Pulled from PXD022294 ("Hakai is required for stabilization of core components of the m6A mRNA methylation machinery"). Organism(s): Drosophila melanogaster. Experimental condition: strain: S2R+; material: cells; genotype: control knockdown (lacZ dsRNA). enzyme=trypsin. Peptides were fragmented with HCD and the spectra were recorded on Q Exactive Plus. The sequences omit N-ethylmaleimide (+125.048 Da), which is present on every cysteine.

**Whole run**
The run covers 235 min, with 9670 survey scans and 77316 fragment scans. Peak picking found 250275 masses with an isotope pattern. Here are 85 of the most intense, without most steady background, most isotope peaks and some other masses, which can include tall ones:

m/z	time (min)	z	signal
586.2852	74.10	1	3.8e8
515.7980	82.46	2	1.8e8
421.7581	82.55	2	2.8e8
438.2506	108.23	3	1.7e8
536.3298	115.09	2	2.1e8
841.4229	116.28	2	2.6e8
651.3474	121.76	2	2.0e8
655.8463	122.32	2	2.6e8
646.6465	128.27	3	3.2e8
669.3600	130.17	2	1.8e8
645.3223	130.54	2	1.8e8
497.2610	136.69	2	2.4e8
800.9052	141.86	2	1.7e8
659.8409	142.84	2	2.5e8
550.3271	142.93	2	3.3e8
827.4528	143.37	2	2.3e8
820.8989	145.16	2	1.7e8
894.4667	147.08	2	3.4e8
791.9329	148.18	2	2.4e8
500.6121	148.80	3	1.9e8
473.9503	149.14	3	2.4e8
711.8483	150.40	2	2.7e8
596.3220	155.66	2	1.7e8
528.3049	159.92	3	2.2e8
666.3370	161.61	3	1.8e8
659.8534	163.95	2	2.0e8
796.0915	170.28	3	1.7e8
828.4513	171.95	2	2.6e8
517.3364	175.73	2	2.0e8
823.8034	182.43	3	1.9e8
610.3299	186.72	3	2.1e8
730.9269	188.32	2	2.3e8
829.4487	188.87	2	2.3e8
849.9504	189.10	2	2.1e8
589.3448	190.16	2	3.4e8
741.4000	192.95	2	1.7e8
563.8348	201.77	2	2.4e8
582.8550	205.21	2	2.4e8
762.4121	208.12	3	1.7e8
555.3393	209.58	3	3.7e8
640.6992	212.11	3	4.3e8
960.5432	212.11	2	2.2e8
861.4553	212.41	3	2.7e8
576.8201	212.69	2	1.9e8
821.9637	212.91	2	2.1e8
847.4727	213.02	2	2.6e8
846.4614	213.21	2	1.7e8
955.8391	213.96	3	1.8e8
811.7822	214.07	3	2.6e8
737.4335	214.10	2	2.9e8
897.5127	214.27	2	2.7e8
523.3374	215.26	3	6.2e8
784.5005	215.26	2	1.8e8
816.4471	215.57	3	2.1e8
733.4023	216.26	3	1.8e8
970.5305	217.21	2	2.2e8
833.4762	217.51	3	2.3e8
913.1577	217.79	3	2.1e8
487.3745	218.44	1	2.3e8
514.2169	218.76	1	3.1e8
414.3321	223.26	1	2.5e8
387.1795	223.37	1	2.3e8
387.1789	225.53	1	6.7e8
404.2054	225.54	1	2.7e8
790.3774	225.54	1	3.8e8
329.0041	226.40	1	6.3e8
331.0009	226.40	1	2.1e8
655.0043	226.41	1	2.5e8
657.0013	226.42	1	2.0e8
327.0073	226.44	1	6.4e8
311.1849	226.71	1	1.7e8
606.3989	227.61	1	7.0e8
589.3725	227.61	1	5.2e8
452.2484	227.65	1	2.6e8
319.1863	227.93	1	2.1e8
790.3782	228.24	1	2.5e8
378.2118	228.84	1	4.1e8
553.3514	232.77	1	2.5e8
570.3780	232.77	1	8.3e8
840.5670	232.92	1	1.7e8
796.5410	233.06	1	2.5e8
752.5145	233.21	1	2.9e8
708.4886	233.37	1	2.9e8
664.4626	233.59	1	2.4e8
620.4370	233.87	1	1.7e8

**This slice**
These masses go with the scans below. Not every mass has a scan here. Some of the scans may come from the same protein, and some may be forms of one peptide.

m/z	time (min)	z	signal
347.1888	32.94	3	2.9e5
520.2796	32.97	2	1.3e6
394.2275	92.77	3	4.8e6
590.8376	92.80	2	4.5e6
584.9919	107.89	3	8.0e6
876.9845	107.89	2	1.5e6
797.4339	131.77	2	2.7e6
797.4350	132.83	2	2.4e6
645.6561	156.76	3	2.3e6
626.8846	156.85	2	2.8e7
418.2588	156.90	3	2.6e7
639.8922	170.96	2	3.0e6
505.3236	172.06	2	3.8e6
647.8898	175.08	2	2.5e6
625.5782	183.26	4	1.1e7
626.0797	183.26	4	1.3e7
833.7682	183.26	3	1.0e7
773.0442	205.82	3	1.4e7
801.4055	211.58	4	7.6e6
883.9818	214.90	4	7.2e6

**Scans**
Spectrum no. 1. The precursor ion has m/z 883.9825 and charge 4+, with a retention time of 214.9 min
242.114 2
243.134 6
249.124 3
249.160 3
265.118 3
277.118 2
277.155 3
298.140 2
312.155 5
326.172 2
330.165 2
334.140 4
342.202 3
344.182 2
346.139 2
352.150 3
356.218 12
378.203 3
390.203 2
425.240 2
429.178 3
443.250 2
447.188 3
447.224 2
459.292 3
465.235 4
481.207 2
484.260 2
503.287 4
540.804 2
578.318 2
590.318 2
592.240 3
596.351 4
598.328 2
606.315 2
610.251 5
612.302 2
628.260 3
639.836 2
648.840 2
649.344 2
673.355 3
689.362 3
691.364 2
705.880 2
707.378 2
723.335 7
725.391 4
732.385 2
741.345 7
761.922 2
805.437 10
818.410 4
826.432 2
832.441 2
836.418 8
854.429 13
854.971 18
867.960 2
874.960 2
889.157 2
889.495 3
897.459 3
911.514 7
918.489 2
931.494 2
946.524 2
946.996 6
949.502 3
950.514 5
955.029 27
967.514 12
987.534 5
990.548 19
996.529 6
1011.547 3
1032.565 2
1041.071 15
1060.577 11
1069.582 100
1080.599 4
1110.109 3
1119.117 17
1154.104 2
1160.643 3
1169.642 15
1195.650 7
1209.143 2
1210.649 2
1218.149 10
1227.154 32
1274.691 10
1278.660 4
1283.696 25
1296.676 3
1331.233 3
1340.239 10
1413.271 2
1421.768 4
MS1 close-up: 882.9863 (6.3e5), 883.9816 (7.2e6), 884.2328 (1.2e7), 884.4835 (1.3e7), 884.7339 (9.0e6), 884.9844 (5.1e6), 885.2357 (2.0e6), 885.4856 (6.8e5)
Interpreted peaks:
459.29 → y4
596.35 → y5 +H
725.39 → y6 +E
1195.65 → y10
598.33 → y10^2
761.92 → y13^2 +IVD
805.44 → y14^2 +S
854.97 → y15^2 +V
911.51 → y16^2 +I
955.03 → y17^2 +S
990.55 → y18^2 +A
1041.07 → y19^2 +T
1069.58 → y20^2 +G
1119.12 → y21^2 +V
1169.64 → y22^2 +T
1227.15 → y23^2 +D
1283.70 → y24^2 +I
1340.24 → y25^2 +I
1421.77 → y26^2 +Y
356.22 → b3 +IIE
503.29 → b4 +F
590.32 → b5 +S
691.36 → b6 +T
854.43 → b7 +Y
967.51 → b8 +I
1080.60 → b9 +I
1296.68 → b11 +DT
707.38 → y6-H2O
946.52 → y17-NH3^2
1032.57 → y19-NH3^2
1060.58 → y20-H2O^2
1110.11 → y21-H2O^2
1160.64 → y22-H2O^2
1218.15 → y23-H2O^2
1274.69 → y24-H2O^2
1331.23 → y25-H2O^2
673.36 → b6-H2O
836.42 → b7-H2O
949.50 → b8-H2O
1278.66 → b11-H2O
826.43 → a7
243.13 → internal-IE
249.12 → internal-EF-CO
249.16 → internal-YI-CO
265.12 → internal-TY
277.12 → internal-EF
277.16 → internal-YI
312.16 → internal-IDT-H2O
330.17 → internal-IDT
334.14 → internal-STY-H2O
342.20 → internal-IID
352.15 → internal-STY
378.20 → internal-TYI
390.20 → internal-IEF
443.25 → internal-IIDT
465.24 → internal-STYI
Peptide candidates:
1. IIEFSTYIIDTVGTASIVSIVDRNSLEHNVVK: 0.90

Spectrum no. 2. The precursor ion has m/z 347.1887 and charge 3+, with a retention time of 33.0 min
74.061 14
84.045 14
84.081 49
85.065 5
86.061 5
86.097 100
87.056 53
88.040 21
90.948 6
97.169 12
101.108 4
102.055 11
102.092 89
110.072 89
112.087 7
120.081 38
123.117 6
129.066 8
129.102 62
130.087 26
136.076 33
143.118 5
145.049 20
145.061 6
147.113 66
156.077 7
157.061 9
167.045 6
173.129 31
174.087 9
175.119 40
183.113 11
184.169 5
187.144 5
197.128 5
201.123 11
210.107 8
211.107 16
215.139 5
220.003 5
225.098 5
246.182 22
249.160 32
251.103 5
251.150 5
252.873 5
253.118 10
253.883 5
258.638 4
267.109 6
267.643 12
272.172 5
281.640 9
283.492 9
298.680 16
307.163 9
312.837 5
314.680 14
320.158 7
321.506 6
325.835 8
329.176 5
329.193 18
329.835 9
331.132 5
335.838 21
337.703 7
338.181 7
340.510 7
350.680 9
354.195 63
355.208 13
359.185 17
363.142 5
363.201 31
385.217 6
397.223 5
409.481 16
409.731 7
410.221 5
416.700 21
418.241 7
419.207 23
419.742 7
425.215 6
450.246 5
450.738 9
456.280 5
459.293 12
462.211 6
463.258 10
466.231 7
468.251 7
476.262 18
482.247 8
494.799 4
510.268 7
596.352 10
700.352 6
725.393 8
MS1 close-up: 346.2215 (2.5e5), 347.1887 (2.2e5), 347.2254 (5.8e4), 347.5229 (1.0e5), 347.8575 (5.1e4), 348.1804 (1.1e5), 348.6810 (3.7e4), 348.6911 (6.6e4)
Compared with scan 1, the neutral mass is about 2493.36 Da lighter. The peaks in common include scan 1's y4, y5 and y6.
Interpreted peaks:
147.11 → y1 +K
74.06 → y1^2
246.18 → y2 +V
173.13 → y3^2 +V
459.29 → y4 +N
596.35 → y5 +H
298.68 → y5^2
725.39 → y6 +E
363.20 → y6^2
419.74 → y7^2 +L
463.26 → y8^2 +S
129.10 → y1-H2O
130.09 → y1-NH3
354.20 → y6-H2O^2
87.06 → a1
174.09 → a2
450.25 → internal-HNVV
84.05 → Imm-E-H2O
84.08 → Imm-K-NH3
86.10 → Imm-L/I
101.11 → Imm-K
102.06 → Imm-E
110.07 → Imm-H
Peptide candidates:
1. NSLEHNVVK: 0.99

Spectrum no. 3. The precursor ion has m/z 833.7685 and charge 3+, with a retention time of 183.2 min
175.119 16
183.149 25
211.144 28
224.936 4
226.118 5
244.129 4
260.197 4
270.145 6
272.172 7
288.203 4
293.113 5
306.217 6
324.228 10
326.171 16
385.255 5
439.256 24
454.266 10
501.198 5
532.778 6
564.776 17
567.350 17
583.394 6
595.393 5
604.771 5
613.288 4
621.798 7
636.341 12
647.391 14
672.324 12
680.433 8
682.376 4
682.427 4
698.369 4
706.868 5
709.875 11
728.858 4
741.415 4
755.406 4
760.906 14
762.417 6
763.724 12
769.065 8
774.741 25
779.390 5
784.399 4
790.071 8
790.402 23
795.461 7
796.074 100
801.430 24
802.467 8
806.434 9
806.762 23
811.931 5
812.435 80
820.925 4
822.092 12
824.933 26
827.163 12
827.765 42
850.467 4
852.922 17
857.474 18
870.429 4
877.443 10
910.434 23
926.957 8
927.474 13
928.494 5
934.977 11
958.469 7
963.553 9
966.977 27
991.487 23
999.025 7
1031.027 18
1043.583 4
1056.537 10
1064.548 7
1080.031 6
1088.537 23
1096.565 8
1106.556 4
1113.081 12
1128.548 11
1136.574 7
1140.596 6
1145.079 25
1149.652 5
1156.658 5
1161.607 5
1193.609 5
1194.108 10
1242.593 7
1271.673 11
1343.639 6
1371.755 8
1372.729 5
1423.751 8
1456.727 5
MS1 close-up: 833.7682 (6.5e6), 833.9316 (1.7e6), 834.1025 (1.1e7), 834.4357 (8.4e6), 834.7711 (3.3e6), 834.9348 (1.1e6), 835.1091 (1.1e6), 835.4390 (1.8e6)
Interpreted peaks:
175.12 → y1 +R
288.20 → y2 +I
647.39 → y5 +LM[+15.9949]V
762.42 → y6 +D
877.44 → y7 +D
991.49 → y8 +N
1128.55 → y9 +H
564.78 → y9^2
1242.59 → y10 +N
621.80 → y10^2
1343.64 → y11 +T
672.32 → y11^2
1456.73 → y12 +L
728.86 → y12^2
779.39 → y13^2 +T
852.92 → y14^2 +F
910.43 → y15^2 +D
966.98 → y16^2 +I
1031.03 → y17^2 +K
1088.54 → y18^2 +D
1145.08 → y19^2 +L
763.72 → y19^3
1193.61 → y20^2 +P
796.07 → y20^3
211.14 → b2 +LP
324.23 → b3 +L
439.26 → b4 +D
567.35 → b5 +K
680.43 → b6 +I
795.46 → b7 +D
1043.58 → b9 +FT
1156.66 → b10 +L
1371.76 → b12 +TN
811.93 → b14^2 +HN
926.96 → b16^2 +DD
1106.56 → b19^2 +LM[+15.9949]V
583.39 → y5-CH4SO
1064.55 → y9-CH4SO
532.78 → y9-CH4SO^2
613.29 → y10-NH3^2
820.93 → y14-CH4SO^2
934.98 → y16-CH4SO^2
958.47 → y16-NH3^2
999.03 → y17-CH4SO^2
1056.54 → y18-CH4SO^2
1080.03 → y18-NH3^2
1113.08 → y19-CH4SO^2
1136.57 → y19-NH3^2
1161.61 → y20-CH4SO^2
306.22 → b3-H2O
183.15 → a2
812.44 → parent-CH4SO^3
827.77 → parent-H2O^3
244.13 → internal-DK
326.17 → internal-PLD
454.27 → internal-PLDK
682.38 → internal-PLDKID
1194.11 → y20^2 isotope
Peptide candidates:
1. LPLDKIDFTLTNHNDDLM[+15.9949]VIR: 0.99
Further peaks fit a co-eluting peptide: FTFPSQNYSPLLPR [z=2] - y2 272.17, y3 385.26, y5 595.39, y6 682.43, y11 1271.67

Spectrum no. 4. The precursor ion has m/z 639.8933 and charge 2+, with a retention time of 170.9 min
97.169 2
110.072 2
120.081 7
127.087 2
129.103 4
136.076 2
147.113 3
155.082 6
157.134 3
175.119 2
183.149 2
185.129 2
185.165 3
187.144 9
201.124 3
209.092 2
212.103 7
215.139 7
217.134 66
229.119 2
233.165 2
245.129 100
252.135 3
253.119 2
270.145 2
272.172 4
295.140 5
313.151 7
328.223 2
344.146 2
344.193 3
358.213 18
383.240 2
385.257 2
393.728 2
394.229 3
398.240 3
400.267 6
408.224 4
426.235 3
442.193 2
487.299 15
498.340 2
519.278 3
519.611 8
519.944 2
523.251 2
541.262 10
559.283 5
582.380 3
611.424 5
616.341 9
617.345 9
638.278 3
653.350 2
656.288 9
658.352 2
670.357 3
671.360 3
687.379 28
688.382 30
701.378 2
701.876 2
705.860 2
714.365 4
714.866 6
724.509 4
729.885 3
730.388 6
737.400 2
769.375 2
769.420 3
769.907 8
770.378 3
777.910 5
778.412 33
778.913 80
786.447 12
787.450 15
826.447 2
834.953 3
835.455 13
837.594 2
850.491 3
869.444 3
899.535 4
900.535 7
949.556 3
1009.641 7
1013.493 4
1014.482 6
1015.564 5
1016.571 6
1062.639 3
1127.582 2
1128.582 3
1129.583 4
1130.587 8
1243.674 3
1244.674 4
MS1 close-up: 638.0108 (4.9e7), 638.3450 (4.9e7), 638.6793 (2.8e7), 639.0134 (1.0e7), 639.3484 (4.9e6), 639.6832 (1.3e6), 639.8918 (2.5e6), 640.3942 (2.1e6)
Interpreted peaks:
175.12 → y1 +R
272.17 → y2 +P
385.26 → y3 +I
498.34 → y4 +I
611.42 → y5 +L
724.51 → y6 +I
837.59 → y7 +L
1009.64 → y9 +GD
270.15 → b2 +[+26.0157]-DK
442.19 → b4 +GD
252.14 → b2-H2O
253.12 → b2-NH3
Peptide candidates:
1. [+26.0157]-DKGDLILIIPR: 0.35

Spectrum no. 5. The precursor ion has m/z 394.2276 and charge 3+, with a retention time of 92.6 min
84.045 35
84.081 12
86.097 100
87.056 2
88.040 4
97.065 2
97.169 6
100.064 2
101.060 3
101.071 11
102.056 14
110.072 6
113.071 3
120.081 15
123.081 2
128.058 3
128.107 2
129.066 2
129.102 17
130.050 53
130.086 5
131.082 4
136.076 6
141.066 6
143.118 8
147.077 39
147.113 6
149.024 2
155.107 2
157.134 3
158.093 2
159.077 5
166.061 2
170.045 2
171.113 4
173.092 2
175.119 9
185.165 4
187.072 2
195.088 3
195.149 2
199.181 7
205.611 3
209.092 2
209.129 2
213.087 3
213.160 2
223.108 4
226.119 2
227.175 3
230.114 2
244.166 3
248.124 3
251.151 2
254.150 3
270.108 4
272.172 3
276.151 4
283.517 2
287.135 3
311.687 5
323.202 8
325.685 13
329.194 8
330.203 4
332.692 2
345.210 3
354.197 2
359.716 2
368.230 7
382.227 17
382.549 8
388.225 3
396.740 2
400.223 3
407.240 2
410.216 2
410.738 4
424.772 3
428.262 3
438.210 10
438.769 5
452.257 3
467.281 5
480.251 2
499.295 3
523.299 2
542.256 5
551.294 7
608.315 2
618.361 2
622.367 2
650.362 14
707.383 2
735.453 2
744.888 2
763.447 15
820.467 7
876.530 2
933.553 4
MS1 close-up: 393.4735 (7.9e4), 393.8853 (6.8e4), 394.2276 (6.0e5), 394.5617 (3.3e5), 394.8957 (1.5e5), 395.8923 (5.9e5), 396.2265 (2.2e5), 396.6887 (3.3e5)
Interpreted peaks:
147.08 → y1 +Q
248.12 → y2 +T
438.21 → b4
551.29 → b5 +L
276.15 → b5^2
650.36 → b6 +V
325.69 → b6^2
763.45 → b7 +I
382.23 → b7^2
876.53 → b8 +I
438.77 → b8^2
933.55 → b9 +G
467.28 → b9^2
129.07 → y1-H2O
130.05 → y1-NH3
230.11 → y2-H2O
287.14 → y3-H2O
400.22 → y4-H2O
226.12 → b2-H2O
88.04 → a1
410.22 → a4
523.30 → a5
622.37 → a6
735.45 → a7
388.23 → parent-H2O^3
131.08 → internal-GT-CO
141.07 → internal-GT-H2O
143.12 → internal-IG-CO
159.08 → internal-GT
171.11 → internal-IG
185.17 → internal-LV-CO
195.09 → internal-GH
199.18 → internal-II-CO
213.16 → internal-LV
227.18 → internal-II
251.15 → internal-HL
407.24 → internal-GHLV
84.05 → Imm-Q-NH3
84.08 → Imm-K-NH3
86.10 → Imm-L/I
101.07 → Imm-Q
110.07 → Imm-H
Peptide candidates:
1. DKGHLVIIGTQ: 0.99

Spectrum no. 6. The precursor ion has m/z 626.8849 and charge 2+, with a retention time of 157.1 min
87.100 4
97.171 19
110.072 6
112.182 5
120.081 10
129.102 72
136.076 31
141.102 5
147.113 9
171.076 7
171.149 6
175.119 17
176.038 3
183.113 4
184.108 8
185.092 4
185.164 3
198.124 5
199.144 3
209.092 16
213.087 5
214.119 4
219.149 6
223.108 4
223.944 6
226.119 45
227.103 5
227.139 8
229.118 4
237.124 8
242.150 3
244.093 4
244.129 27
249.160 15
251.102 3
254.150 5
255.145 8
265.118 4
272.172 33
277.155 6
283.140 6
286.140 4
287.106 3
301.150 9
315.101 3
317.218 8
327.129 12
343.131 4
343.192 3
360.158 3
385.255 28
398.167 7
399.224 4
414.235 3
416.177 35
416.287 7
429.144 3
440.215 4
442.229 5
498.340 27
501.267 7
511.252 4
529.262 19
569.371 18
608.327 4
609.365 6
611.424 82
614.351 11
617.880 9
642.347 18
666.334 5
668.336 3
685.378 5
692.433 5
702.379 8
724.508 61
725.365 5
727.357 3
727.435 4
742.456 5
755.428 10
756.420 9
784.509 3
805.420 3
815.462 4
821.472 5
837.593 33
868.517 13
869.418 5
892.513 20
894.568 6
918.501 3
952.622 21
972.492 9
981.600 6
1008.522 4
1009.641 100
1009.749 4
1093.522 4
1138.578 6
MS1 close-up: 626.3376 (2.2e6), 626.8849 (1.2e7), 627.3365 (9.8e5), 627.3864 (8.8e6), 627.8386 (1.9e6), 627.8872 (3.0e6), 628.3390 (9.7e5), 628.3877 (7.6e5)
Interpreted peaks:
175.12 → y1 +R
272.17 → y2 +P
385.26 → y3 +I
498.34 → y4 +I
611.42 → y5 +L
724.51 → y6 +I
837.59 → y7 +L
952.62 → y8 +D
1009.64 → y9 +G
569.37 → y10^2 +K
244.13 → b2 +DK
301.15 → b3 +G
416.18 → b4 +D
529.26 → b5 +L
642.35 → b6 +I
755.43 → b7 +L
868.52 → b8 +I
981.60 → b9 +I
255.15 → y2-NH3
226.12 → b2-H2O
227.10 → b2-NH3
283.14 → b3-H2O
398.17 → b4-H2O
511.25 → b5-H2O
501.27 → a5
614.35 → a6
727.44 → a7
617.88 → parent-H2O^2
229.12 → internal-DL
286.14 → internal-GDL
399.22 → internal-GDLI
414.24 → internal-KGDL
Peptide candidates:
1. DKGDLILIIPR: 0.99

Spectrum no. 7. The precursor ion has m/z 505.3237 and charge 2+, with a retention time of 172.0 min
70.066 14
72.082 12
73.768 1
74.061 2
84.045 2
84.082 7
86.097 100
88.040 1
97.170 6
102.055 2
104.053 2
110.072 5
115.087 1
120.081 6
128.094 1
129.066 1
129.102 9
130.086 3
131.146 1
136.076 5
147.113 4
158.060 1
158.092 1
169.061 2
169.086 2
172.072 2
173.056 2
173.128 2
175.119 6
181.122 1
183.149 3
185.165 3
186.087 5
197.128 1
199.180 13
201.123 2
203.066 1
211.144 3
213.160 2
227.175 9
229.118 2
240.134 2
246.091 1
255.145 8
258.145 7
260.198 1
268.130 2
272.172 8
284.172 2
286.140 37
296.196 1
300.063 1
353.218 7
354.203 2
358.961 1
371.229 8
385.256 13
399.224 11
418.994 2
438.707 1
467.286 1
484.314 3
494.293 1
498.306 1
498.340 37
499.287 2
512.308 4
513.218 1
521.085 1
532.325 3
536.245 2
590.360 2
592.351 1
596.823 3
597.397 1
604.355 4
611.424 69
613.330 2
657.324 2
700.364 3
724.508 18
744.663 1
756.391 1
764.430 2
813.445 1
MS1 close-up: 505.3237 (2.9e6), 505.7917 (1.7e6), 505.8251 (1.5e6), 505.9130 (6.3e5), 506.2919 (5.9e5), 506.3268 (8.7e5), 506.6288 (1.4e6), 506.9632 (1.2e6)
Relative to scan 6, this peptide measures about 243.12 Da lighter. Shared peaks include that scan's y1, y2, y3, y4, y5 and y6. Shifted by that mass: scan 6's b4 to 173.06 (b2 here), b5 to 286.14 (b3 here), b6 to 399.22 (b4 here), b7 to 512.31 (b5 here).
Interpreted peaks:
175.12 → y1 +R
272.17 → y2 +P
385.26 → y3 +I
498.34 → y4 +I
611.42 → y5 +L
724.51 → y6 +I
173.06 → b2 +GD
286.14 → b3 +L
399.22 → b4 +I
512.31 → b5 +L
158.09 → y1-NH3
255.15 → y2-NH3
268.13 → b3-H2O
494.29 → b5-H2O
258.15 → a3
371.23 → a4
484.31 → a5
183.15 → internal-IP-CO
199.18 → internal-LI-CO
201.12 → internal-DL-CO
211.14 → internal-IP
227.18 → internal-LI
229.12 → internal-DL
70.07 → Imm-P
86.10 → Imm-L/I
88.04 → Imm-D
Peptide candidates:
1. GDLILIIPR: 0.99
Further peaks fit a co-eluting peptide: KEGGLGDVKIPLLSDLTHK [z=4] - y1 147.11, y2 284.17, y4 498.31, y5 613.33, b7 657.32, y6 700.36, b8 756.39, y7 813.45

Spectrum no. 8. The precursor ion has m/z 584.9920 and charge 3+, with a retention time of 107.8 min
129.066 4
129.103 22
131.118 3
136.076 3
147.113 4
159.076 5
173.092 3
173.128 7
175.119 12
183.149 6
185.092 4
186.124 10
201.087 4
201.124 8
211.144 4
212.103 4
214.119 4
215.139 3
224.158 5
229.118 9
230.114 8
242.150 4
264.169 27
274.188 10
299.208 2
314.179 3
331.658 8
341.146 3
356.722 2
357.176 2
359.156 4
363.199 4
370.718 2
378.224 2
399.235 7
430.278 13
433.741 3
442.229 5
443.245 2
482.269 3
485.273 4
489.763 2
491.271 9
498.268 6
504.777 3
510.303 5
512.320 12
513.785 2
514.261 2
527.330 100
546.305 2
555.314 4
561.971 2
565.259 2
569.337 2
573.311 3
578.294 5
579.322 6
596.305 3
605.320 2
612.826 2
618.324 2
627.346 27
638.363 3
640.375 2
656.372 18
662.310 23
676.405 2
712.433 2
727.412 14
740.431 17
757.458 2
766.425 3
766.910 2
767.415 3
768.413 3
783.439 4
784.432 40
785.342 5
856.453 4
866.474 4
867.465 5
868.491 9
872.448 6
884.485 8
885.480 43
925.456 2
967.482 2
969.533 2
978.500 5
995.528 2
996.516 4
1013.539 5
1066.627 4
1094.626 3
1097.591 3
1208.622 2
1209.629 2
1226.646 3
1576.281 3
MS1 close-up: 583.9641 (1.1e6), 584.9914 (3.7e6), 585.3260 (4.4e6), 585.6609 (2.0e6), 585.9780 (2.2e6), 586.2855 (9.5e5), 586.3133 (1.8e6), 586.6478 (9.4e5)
Interpreted peaks:
175.12 → y1 +R
274.19 → y2 +V
430.28 → y4 +GV
527.33 → y5 +P
264.17 → y5^2
656.37 → y6 +E
727.41 → y7 +A
784.43 → y8 +G
885.48 → y9 +T
443.25 → y9^2
1013.54 → y10 +Q
186.12 → b2 +GK
399.24 → b5 +GGV
512.32 → b6 +I
627.35 → b7 +D
314.18 → b7^2
740.43 → b8 +I
370.72 → b8^2
868.49 → b9 +Q
969.53 → b10 +T
485.27 → b10^2
513.79 → b11^2 +G
1097.59 → b12 +A
1226.65 → b13 +E
510.30 → y5-NH3
638.36 → y6-H2O
766.43 → y8-H2O
867.47 → y9-H2O
995.53 → y10-H2O
996.52 → y10-NH3
498.27 → y10-H2O^2
504.78 → b11-H2O^2
1208.62 → b13-H2O
712.43 → a8
579.32 → parent-NH3^3
129.07 → internal-GA
159.08 → internal-TG
173.09 → internal-AE-CO
201.09 → internal-AE
201.12 → internal-ID-CO
212.10 → internal-QT-H2O
214.12 → internal-GGV
229.12 → internal-ID
230.11 → internal-QT
242.15 → internal-IQ
357.18 → internal-DIQ
359.16 → internal-TGAE
1209.63 → b13-H2O isotope
Peptide candidates:
1. GKGGVIDIQTGAEPGVVR: 0.99

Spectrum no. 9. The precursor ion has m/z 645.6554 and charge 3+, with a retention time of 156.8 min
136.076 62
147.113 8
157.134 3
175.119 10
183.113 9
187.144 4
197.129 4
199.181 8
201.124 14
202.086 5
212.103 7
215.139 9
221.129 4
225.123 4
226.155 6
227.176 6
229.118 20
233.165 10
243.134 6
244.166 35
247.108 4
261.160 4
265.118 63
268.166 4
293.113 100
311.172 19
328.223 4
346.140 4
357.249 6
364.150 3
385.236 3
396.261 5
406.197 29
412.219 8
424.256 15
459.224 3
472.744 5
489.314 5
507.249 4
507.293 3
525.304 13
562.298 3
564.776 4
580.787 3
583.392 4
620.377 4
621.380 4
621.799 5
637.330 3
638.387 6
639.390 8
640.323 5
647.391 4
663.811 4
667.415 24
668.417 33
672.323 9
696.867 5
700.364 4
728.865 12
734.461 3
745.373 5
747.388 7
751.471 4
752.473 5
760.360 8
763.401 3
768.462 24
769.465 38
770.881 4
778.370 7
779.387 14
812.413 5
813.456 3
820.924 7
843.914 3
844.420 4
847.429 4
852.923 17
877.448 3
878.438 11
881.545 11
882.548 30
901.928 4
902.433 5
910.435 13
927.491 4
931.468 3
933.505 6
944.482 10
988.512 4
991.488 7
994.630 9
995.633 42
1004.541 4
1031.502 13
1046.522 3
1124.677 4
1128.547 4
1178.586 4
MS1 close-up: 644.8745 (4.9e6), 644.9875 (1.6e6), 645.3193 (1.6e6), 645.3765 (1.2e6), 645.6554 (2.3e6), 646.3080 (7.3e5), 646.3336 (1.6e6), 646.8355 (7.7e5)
Interpreted peaks:
175.12 → y1 +R
647.39 → y5
877.45 → y7 +DD
991.49 → y8 +N
1128.55 → y9 +H
564.78 → y9^2
621.80 → y10^2 +N
672.32 → y11^2 +T
728.87 → y12^2 +L
779.39 → y13^2 +T
852.92 → y14^2 +F
910.44 → y15^2 +D
229.12 → b2 +ID
583.39 → y5-CH4SO
927.49 → y8-CH4SO
1178.59 → y10-CH4SO
640.32 → y11-CH4SO^2
663.81 → y11-NH3^2
696.87 → y12-CH4SO^2
747.39 → y13-CH4SO^2
770.88 → y13-NH3^2
820.92 → y14-CH4SO^2
843.91 → y14-H2O^2
878.44 → y15-CH4SO^2
901.93 → y15-NH3^2
459.22 → b4-H2O
201.12 → a2
844.42 → y14-H2O^2 isotope
902.43 → y15-NH3^2 isotope
Peptide candidates:
1. IDFTLTNHNDDLM[+15.9949]VIR as its M+2 isotope: 0.99

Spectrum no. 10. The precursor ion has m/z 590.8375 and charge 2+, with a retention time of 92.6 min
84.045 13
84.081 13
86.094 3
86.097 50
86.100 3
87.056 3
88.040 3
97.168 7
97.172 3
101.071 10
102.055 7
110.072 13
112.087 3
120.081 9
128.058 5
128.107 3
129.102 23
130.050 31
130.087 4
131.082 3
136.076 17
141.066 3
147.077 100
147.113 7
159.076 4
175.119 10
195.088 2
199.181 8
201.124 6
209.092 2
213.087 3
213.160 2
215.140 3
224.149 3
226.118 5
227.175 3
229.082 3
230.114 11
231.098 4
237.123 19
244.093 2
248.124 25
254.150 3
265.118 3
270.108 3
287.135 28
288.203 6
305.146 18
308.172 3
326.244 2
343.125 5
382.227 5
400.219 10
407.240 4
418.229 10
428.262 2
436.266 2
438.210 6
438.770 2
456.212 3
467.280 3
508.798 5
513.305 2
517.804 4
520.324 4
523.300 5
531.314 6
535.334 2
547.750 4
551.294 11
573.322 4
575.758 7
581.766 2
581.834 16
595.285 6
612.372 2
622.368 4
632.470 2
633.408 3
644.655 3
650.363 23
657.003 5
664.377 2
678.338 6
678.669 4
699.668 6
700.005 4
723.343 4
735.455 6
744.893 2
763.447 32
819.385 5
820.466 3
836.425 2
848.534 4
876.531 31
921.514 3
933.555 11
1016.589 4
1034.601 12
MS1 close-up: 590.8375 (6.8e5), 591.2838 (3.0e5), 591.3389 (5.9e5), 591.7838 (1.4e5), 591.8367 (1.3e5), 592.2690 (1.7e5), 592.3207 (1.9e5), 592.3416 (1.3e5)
The same neutral mass as scan 5, in a different charge state and at about the same time. Recurring here: scan 5's b7, b7^2, b8, b8^2, b9, b9^2, y1 and y2.
Interpreted peaks:
147.08 → y1 +Q
248.12 → y2 +T
305.15 → y3 +G
418.23 → y4 +I
531.31 → y5 +I
438.21 → b4
551.29 → b5 +L
650.36 → b6 +V
763.45 → b7 +I
382.23 → b7^2
876.53 → b8 +I
438.77 → b8^2
933.56 → b9 +G
467.28 → b9^2
1034.60 → b10 +T
517.80 → b10^2
130.05 → y1-NH3
230.11 → y2-H2O
231.10 → y2-NH3
287.14 → y3-H2O
400.22 → y4-H2O
513.31 → y5-H2O
612.37 → y6-H2O
226.12 → b2-H2O
1016.59 → b10-H2O
508.80 → b10-H2O^2
88.04 → a1
523.30 → a5
622.37 → a6
735.46 → a7
848.53 → a8
581.83 → parent-H2O^2
131.08 → internal-GT-CO
141.07 → internal-GT-H2O
159.08 → internal-GT
195.09 → internal-GH
199.18 → internal-II-CO
213.16 → internal-LV
227.18 → internal-II
308.17 → internal-GHL
326.24 → internal-LVI
407.24 → internal-GHLV
436.27 → internal-KGHL
84.05 → Imm-Q-NH3
84.08 → Imm-K-NH3
86.10 → Imm-L/I
101.07 → Imm-Q
110.07 → Imm-H
Peptide candidates:
1. DKGHLVIIGTQ: 0.99

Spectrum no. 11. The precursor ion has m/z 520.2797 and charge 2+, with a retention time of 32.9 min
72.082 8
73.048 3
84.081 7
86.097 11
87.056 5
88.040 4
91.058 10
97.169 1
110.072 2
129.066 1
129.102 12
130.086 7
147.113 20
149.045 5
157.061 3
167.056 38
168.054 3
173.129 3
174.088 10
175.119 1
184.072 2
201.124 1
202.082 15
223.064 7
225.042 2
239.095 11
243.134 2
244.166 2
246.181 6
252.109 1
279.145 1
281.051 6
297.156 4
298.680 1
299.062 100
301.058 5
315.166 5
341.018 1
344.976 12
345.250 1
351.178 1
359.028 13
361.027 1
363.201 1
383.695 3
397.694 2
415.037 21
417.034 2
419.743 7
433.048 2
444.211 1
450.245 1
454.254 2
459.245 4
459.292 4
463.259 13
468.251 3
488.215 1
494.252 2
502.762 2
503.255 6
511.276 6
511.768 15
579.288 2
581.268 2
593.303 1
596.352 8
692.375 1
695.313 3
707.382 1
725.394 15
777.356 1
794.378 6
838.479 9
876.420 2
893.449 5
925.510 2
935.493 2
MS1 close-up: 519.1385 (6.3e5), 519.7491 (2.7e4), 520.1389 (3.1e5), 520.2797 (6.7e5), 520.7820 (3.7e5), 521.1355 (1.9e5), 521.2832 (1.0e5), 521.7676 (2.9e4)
Same neutral mass as scan 2, at another charge and at about the same time. The peaks in common include scan 2's y2, y4, y5, y5^2, y6, y6^2, y7^2 and y8^2.
Interpreted peaks:
147.11 → y1 +K
246.18 → y2 +V
345.25 → y3 +V
459.29 → y4 +N
596.35 → y5 +H
298.68 → y5^2
725.39 → y6 +E
363.20 → y6^2
838.48 → y7 +L
419.74 → y7^2
925.51 → y8 +S
463.26 → y8^2
202.08 → b2 +NS
315.17 → b3 +L
444.21 → b4 +E
581.27 → b5 +H
695.31 → b6 +N
794.38 → b7 +V
397.69 → b7^2
893.45 → b8 +V
129.10 → y1-H2O
130.09 → y1-NH3
707.38 → y6-H2O
454.25 → y8-H2O^2
184.07 → b2-H2O
297.16 → b3-H2O
777.36 → b7-NH3
876.42 → b8-NH3
87.06 → a1
174.09 → a2
511.28 → parent-H2O^2
511.77 → parent-NH3^2
351.18 → internal-HNV
450.25 → internal-HNVV
72.08 → Imm-V
84.08 → Imm-K-NH3
86.10 → Imm-L/I
110.07 → Imm-H
Peptide candidates:
1. NSLEHNVVK: 0.99

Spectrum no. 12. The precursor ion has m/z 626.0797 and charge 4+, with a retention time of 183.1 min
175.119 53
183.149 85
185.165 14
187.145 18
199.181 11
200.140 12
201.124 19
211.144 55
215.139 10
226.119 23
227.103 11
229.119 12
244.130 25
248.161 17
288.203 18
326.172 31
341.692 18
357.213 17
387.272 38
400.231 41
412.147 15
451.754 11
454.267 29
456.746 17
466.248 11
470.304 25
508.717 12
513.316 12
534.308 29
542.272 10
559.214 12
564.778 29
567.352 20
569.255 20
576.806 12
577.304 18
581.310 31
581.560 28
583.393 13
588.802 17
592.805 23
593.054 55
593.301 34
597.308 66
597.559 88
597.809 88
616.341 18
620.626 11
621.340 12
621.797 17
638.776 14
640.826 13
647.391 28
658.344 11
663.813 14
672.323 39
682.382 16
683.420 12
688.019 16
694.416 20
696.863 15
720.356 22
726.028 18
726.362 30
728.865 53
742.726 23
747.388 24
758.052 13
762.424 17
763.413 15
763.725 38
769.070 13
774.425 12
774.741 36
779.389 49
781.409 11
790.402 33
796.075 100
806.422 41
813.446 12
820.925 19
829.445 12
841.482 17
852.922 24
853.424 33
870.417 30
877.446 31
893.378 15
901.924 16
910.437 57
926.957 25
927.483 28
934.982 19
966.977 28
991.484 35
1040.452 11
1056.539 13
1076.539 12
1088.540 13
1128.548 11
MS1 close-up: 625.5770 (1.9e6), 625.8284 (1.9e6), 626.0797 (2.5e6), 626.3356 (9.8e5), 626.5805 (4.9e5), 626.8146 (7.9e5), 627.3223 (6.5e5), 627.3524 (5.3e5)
Interpreted peaks:
175.12 → y1 +R
288.20 → y2 +I
387.27 → y3 +V
534.31 → y4 +M[+15.9949]
647.39 → y5 +L
762.42 → y6 +D
877.45 → y7 +D
991.48 → y8 +N
1128.55 → y9 +H
564.78 → y9^2
621.80 → y10^2 +N
672.32 → y11^2 +T
728.87 → y12^2 +L
779.39 → y13^2 +T
852.92 → y14^2 +F
910.44 → y15^2 +D
966.98 → y16^2 +I
1088.54 → y18^2 +DK
726.03 → y18^3
763.73 → y19^3 +L
796.08 → y20^3 +P
597.31 → y20^4
211.14 → b2 +LP
567.35 → b5 +LDK
926.96 → b16^2
583.39 → y5-CH4SO
813.45 → y7-CH4SO
663.81 → y11-NH3^2
696.86 → y12-CH4SO^2
720.36 → y12-NH3^2
747.39 → y13-CH4SO^2
820.93 → y14-CH4SO^2
901.92 → y15-NH3^2
934.98 → y16-CH4SO^2
1056.54 → y18-CH4SO^2
183.15 → a2
326.17 → internal-PLD
357.21 → internal-LDK
454.27 → internal-PLDK
682.38 → internal-PLDKID
597.56 → y20^4 isotope
597.81 → y20^4 2nd isotope
726.36 → y18^3 isotope
853.42 → y14^2 isotope
Peptide candidates:
1. LPLDKIDFTLTNHNDDLM[+15.9949]VIR as its M+2 isotope: 0.99

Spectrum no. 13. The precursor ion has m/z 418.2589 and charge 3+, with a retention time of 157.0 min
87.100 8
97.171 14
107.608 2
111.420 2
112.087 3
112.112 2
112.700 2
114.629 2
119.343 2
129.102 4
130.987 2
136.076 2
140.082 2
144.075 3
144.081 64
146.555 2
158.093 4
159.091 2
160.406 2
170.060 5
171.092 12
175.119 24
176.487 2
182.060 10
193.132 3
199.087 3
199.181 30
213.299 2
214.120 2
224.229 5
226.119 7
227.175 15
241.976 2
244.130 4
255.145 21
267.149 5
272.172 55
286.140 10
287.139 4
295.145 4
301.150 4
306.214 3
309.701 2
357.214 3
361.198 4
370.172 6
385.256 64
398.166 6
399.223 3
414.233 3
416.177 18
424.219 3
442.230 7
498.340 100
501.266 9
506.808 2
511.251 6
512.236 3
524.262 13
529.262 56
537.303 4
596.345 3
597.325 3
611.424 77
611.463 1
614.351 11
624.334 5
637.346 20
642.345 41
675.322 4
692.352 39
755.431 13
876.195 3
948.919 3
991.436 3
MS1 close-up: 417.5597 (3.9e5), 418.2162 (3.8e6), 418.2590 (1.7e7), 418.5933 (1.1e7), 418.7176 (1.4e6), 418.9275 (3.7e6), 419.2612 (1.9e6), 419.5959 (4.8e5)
The same neutral mass as scan 6, at another charge and at about the same time. Shared peaks include scan 6's b5, b6, b7, y1, y2, y3, y4 and y5.
Interpreted peaks:
175.12 → y1 +R
272.17 → y2 +P
385.26 → y3 +I
193.13 → y3^2
498.34 → y4 +I
611.42 → y5 +L
306.21 → y5^2
244.13 → b2 +DK
301.15 → b3 +G
416.18 → b4 +D
529.26 → b5 +L
642.35 → b6 +I
755.43 → b7 +L
158.09 → y1-NH3
255.15 → y2-NH3
226.12 → b2-H2O
398.17 → b4-H2O
511.25 → b5-H2O
512.24 → b5-NH3
624.33 → b6-H2O
501.27 → a5
614.35 → a6
199.18 → internal-LI-CO
227.18 → internal-LI
286.14 → internal-GDL
399.22 → internal-GDLI
414.23 → internal-KGDL
112.09 → Imm-R-NH3
Peptide candidates:
1. DKGDLILIIPR: 0.99

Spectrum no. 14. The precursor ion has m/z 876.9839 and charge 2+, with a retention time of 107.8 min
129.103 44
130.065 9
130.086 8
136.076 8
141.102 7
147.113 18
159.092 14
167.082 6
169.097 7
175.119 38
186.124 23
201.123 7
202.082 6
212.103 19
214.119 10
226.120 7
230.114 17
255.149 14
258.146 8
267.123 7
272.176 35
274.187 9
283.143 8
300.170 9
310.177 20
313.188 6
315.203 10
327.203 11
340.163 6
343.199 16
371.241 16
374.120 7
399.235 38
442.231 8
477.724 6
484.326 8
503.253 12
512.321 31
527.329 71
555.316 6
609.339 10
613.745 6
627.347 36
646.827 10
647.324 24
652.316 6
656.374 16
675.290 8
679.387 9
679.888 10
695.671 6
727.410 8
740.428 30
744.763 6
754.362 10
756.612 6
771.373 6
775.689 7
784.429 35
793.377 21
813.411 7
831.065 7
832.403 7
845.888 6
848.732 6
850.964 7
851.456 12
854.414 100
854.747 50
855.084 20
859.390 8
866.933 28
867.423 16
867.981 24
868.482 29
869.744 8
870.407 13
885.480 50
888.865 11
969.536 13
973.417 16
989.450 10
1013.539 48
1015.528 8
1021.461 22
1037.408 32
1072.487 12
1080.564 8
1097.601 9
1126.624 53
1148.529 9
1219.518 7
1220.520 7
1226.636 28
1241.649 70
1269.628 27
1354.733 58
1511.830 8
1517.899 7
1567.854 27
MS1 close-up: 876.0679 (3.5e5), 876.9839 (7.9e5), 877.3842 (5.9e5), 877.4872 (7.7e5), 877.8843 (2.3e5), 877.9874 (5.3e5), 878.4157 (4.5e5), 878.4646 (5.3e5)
Same neutral mass as scan 8, in a different charge state and at about the same time. The peaks in common include scan 8's y1, y2, y5, y6, y7, y8, y9 and y10.
Interpreted peaks:
175.12 → y1 +R
274.19 → y2 +V
527.33 → y5 +PGV
656.37 → y6 +E
727.41 → y7 +A
784.43 → y8 +G
885.48 → y9 +T
1013.54 → y10 +Q
1126.62 → y11 +I
1241.65 → y12 +D
1354.73 → y13 +I
1567.85 → y16 +GGV
186.12 → b2 +GK
300.17 → b4 +GG
399.24 → b5 +V
512.32 → b6 +I
627.35 → b7 +D
740.43 → b8 +I
868.48 → b9 +Q
969.54 → b10 +T
1097.60 → b12 +GA
1226.64 → b13 +E
169.10 → b2-NH3
226.12 → b3-NH3
283.14 → b4-NH3
609.34 → b7-H2O
851.46 → b9-NH3
1080.56 → b12-NH3
371.24 → a5
484.33 → a6
867.98 → parent-H2O^2
212.10 → internal-QT-H2O
214.12 → internal-GGV
230.11 → internal-QT
327.20 → internal-GGVI
343.20 → internal-IQT
Peptide candidates:
1. GKGGVIDIQTGAEPGVVR: 0.99

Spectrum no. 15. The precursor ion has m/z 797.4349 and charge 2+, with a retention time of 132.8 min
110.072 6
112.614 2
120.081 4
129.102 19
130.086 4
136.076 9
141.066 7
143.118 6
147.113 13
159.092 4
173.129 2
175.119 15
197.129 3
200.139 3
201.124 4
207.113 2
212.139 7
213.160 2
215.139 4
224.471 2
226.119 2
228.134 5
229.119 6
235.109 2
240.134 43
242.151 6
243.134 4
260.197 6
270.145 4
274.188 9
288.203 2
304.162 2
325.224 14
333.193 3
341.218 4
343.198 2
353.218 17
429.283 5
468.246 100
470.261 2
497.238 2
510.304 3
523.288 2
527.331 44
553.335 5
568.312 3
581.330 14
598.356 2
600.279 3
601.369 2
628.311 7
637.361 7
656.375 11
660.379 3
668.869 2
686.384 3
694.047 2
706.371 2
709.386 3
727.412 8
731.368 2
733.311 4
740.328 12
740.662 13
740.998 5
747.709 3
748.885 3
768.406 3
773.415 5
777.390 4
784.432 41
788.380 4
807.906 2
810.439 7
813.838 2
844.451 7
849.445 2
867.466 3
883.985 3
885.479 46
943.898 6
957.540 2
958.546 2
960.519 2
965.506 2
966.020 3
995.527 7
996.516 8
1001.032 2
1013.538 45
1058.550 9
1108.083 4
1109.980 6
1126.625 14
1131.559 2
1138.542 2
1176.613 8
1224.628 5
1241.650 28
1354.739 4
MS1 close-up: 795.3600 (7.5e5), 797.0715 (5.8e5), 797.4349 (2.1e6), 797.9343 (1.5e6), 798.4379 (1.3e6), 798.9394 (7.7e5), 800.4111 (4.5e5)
Against scan 14, this peptide measures about 159.10 Da lighter. Shared peaks include that scan's y6, y7, y8, y9, y10, y11, y12 and y13. Shifted by that mass: scan 14's b5 to 240.13 (b3 here), b6 to 353.22 (b4 here), b7 to 468.25 (b5 here), b8 to 581.33 (b6 here), b9 to 709.39 (b7 here).
Interpreted peaks:
175.12 → y1 +R
274.19 → y2 +V
527.33 → y5 +PGV
656.38 → y6 +E
727.41 → y7 +A
784.43 → y8 +G
885.48 → y9 +T
1013.54 → y10 +Q
1126.63 → y11 +I
1241.65 → y12 +D
1354.74 → y13 +I
141.07 → b2 +[+26.0157]-GG
240.13 → b3 +V
353.22 → b4 +I
468.25 → b5 +D
581.33 → b6 +I
709.39 → b7 +Q
810.44 → b8 +T
867.47 → b9 +G
510.30 → y5-NH3
995.53 → y10-H2O
996.52 → y10-NH3
1224.63 → y12-NH3
668.87 → y13-H2O^2
849.45 → b9-H2O
212.14 → a3
325.22 → a4
553.34 → a6
201.12 → internal-ID-CO
213.16 → internal-VI
229.12 → internal-ID
242.15 → internal-IQ
343.20 → internal-IQT
470.26 → internal-IDIQ
Peptide candidates:
1. [+26.0157]-GGVIDIQTGAEPGVVR: 0.90

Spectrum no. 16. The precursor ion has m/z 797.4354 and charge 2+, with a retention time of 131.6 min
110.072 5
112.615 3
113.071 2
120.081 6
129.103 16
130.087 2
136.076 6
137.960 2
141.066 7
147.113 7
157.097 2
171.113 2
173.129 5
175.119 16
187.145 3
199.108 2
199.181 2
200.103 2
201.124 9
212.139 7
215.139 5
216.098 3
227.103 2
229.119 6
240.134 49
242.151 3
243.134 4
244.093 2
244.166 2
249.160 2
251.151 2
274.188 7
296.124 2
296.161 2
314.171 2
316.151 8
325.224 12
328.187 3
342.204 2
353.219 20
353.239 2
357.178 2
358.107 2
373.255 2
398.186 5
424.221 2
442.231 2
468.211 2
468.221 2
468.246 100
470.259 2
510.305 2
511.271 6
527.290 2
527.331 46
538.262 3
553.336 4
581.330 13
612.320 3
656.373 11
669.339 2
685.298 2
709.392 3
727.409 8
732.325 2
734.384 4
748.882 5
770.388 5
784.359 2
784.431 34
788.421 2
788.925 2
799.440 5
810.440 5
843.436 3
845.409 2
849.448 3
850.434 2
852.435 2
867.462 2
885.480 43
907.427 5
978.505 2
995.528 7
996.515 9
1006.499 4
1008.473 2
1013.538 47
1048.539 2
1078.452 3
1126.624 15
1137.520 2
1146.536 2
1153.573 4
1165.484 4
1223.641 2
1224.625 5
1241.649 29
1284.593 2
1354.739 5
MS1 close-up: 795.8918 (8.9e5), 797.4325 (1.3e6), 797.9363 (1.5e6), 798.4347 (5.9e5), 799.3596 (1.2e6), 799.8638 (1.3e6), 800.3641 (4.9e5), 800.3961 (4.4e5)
Same precursor as scan 15. The peaks in common include that scan's y6, y7, y8, y9, y10, y11, y12 and y13.
Interpreted peaks:
175.12 → y1 +R
274.19 → y2 +V
373.26 → y3 +V
527.33 → y5 +PG
656.37 → y6 +E
727.41 → y7 +A
784.43 → y8 +G
885.48 → y9 +T
1013.54 → y10 +Q
1126.62 → y11 +I
1241.65 → y12 +D
1354.74 → y13 +I
141.07 → b2 +[+26.0157]-GG
240.13 → b3 +V
353.22 → b4 +I
468.25 → b5 +D
581.33 → b6 +I
709.39 → b7 +Q
810.44 → b8 +T
867.46 → b9 +G
510.31 → y5-NH3
995.53 → y10-H2O
996.52 → y10-NH3
1223.64 → y12-H2O
1224.63 → y12-NH3
612.32 → y12-H2O^2
849.45 → b9-H2O
850.43 → b9-NH3
113.07 → a2
212.14 → a3
325.22 → a4
553.34 → a6
788.42 → parent-H2O^2
788.93 → parent-NH3^2
129.10 → internal-GV-CO
157.10 → internal-GV
199.11 → internal-EP-CO
201.12 → internal-ID-CO
227.10 → internal-EP
229.12 → internal-ID
242.15 → internal-IQ
328.19 → internal-VID
342.20 → internal-IDI
357.18 → internal-DIQ
470.26 → internal-IDIQ
Peptide candidates:
1. [+26.0157]-GGVIDIQTGAEPGVVR: 0.90

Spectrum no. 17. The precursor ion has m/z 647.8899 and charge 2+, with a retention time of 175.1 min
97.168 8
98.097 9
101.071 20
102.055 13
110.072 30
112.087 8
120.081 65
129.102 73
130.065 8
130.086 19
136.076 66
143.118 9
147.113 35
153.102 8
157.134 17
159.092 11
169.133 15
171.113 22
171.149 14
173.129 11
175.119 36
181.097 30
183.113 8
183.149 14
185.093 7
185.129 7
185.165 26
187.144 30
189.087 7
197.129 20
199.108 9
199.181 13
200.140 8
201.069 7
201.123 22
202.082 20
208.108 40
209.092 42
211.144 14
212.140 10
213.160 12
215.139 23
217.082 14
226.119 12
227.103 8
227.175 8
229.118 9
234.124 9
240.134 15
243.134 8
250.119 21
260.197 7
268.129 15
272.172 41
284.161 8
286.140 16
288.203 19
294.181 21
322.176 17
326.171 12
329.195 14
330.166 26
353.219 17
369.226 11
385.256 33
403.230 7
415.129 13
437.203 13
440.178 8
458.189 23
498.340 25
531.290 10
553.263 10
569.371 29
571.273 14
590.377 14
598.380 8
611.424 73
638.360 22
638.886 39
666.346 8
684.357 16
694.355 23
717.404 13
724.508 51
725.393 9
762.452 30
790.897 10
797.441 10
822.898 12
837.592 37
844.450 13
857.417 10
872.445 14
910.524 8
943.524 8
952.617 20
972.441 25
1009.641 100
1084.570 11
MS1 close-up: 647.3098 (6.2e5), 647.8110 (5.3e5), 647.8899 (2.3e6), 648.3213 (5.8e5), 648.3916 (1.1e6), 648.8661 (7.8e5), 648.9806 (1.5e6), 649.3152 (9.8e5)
Against scan 6, the neutral mass is about 42.01 Da heavier. Shared peaks include that scan's y3, y4, y5, y6, y7, y8, y9 and y10^2. Shifted by that mass: scan 6's b2 to 286.14, b4 to 458.19, b5 to 571.27, b6 to 684.36, b7 to 797.44.
Interpreted peaks:
175.12 → y1 +R
272.17 → y2 +P
385.26 → y3 +I
498.34 → y4 +I
611.42 → y5 +L
724.51 → y6 +I
837.59 → y7 +L
952.62 → y8 +D
1009.64 → y9 +G
569.37 → y10^2 +K
286.14 → b2 +[+42.0106]-DK
458.19 → b4 +GD
571.27 → b5 +L
684.36 → b6 +I
797.44 → b7 +L
910.52 → b8 +I
268.13 → b2-H2O
440.18 → b4-H2O
553.26 → b5-H2O
666.35 → b6-H2O
638.89 → parent-H2O^2
112.09 → Imm-R-NH3
Peptide candidates:
1. [+42.0106]-DKGDLILIIPR: 0.90

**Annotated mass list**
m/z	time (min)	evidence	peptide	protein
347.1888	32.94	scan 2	NSLEHNVVK	Myo61F
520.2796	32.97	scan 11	NSLEHNVVK	Myo61F
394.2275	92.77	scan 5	DKGHLVIIGTQ	Myo61F
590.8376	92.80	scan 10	DKGHLVIIGTQ	Myo61F
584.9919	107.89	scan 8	GKGGVIDIQTGAEPGVVR	Myo61F
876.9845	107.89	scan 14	GKGGVIDIQTGAEPGVVR	Myo61F
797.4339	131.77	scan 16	[+26.0157]-GGVIDIQTGAEPGVVR	Myo61F
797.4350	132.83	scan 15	[+26.0157]-GGVIDIQTGAEPGVVR	Myo61F
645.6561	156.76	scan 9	IDFTLTNHNDDLM[+15.9949]VIR as its M+2 isotope	Myo61F
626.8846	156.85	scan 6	DKGDLILIIPR	Myo61F
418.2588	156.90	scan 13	DKGDLILIIPR	Myo61F
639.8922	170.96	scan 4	[+26.0157]-DKGDLILIIPR (only a guess)	Myo61F, if the peptide is right
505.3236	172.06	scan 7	GDLILIIPR	Myo61F
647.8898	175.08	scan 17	[+42.0106]-DKGDLILIIPR	Myo61F
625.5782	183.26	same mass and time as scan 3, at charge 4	LPLDKIDFTLTNHNDDLM[+15.9949]VIR	Myo61F
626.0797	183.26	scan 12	LPLDKIDFTLTNHNDDLM[+15.9949]VIR as its M+2 isotope	Myo61F
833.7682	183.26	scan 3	LPLDKIDFTLTNHNDDLM[+15.9949]VIR	Myo61F
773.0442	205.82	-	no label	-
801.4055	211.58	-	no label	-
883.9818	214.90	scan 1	IIEFSTYIIDTVGTASIVSIVDRNSLEHNVVK	Myo61F

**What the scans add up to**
- Scans 1, 2, 3, 5, 6, 7, 8, 9, 10, 11, 12, 13, 14, 15, 16 and 17: 9 peptides of Unconventional myosin IC (Myo61F, Q23979). These scans cover residues 936-956 and 964-1035 of its 1035 residues. Scan 4 may belong here too.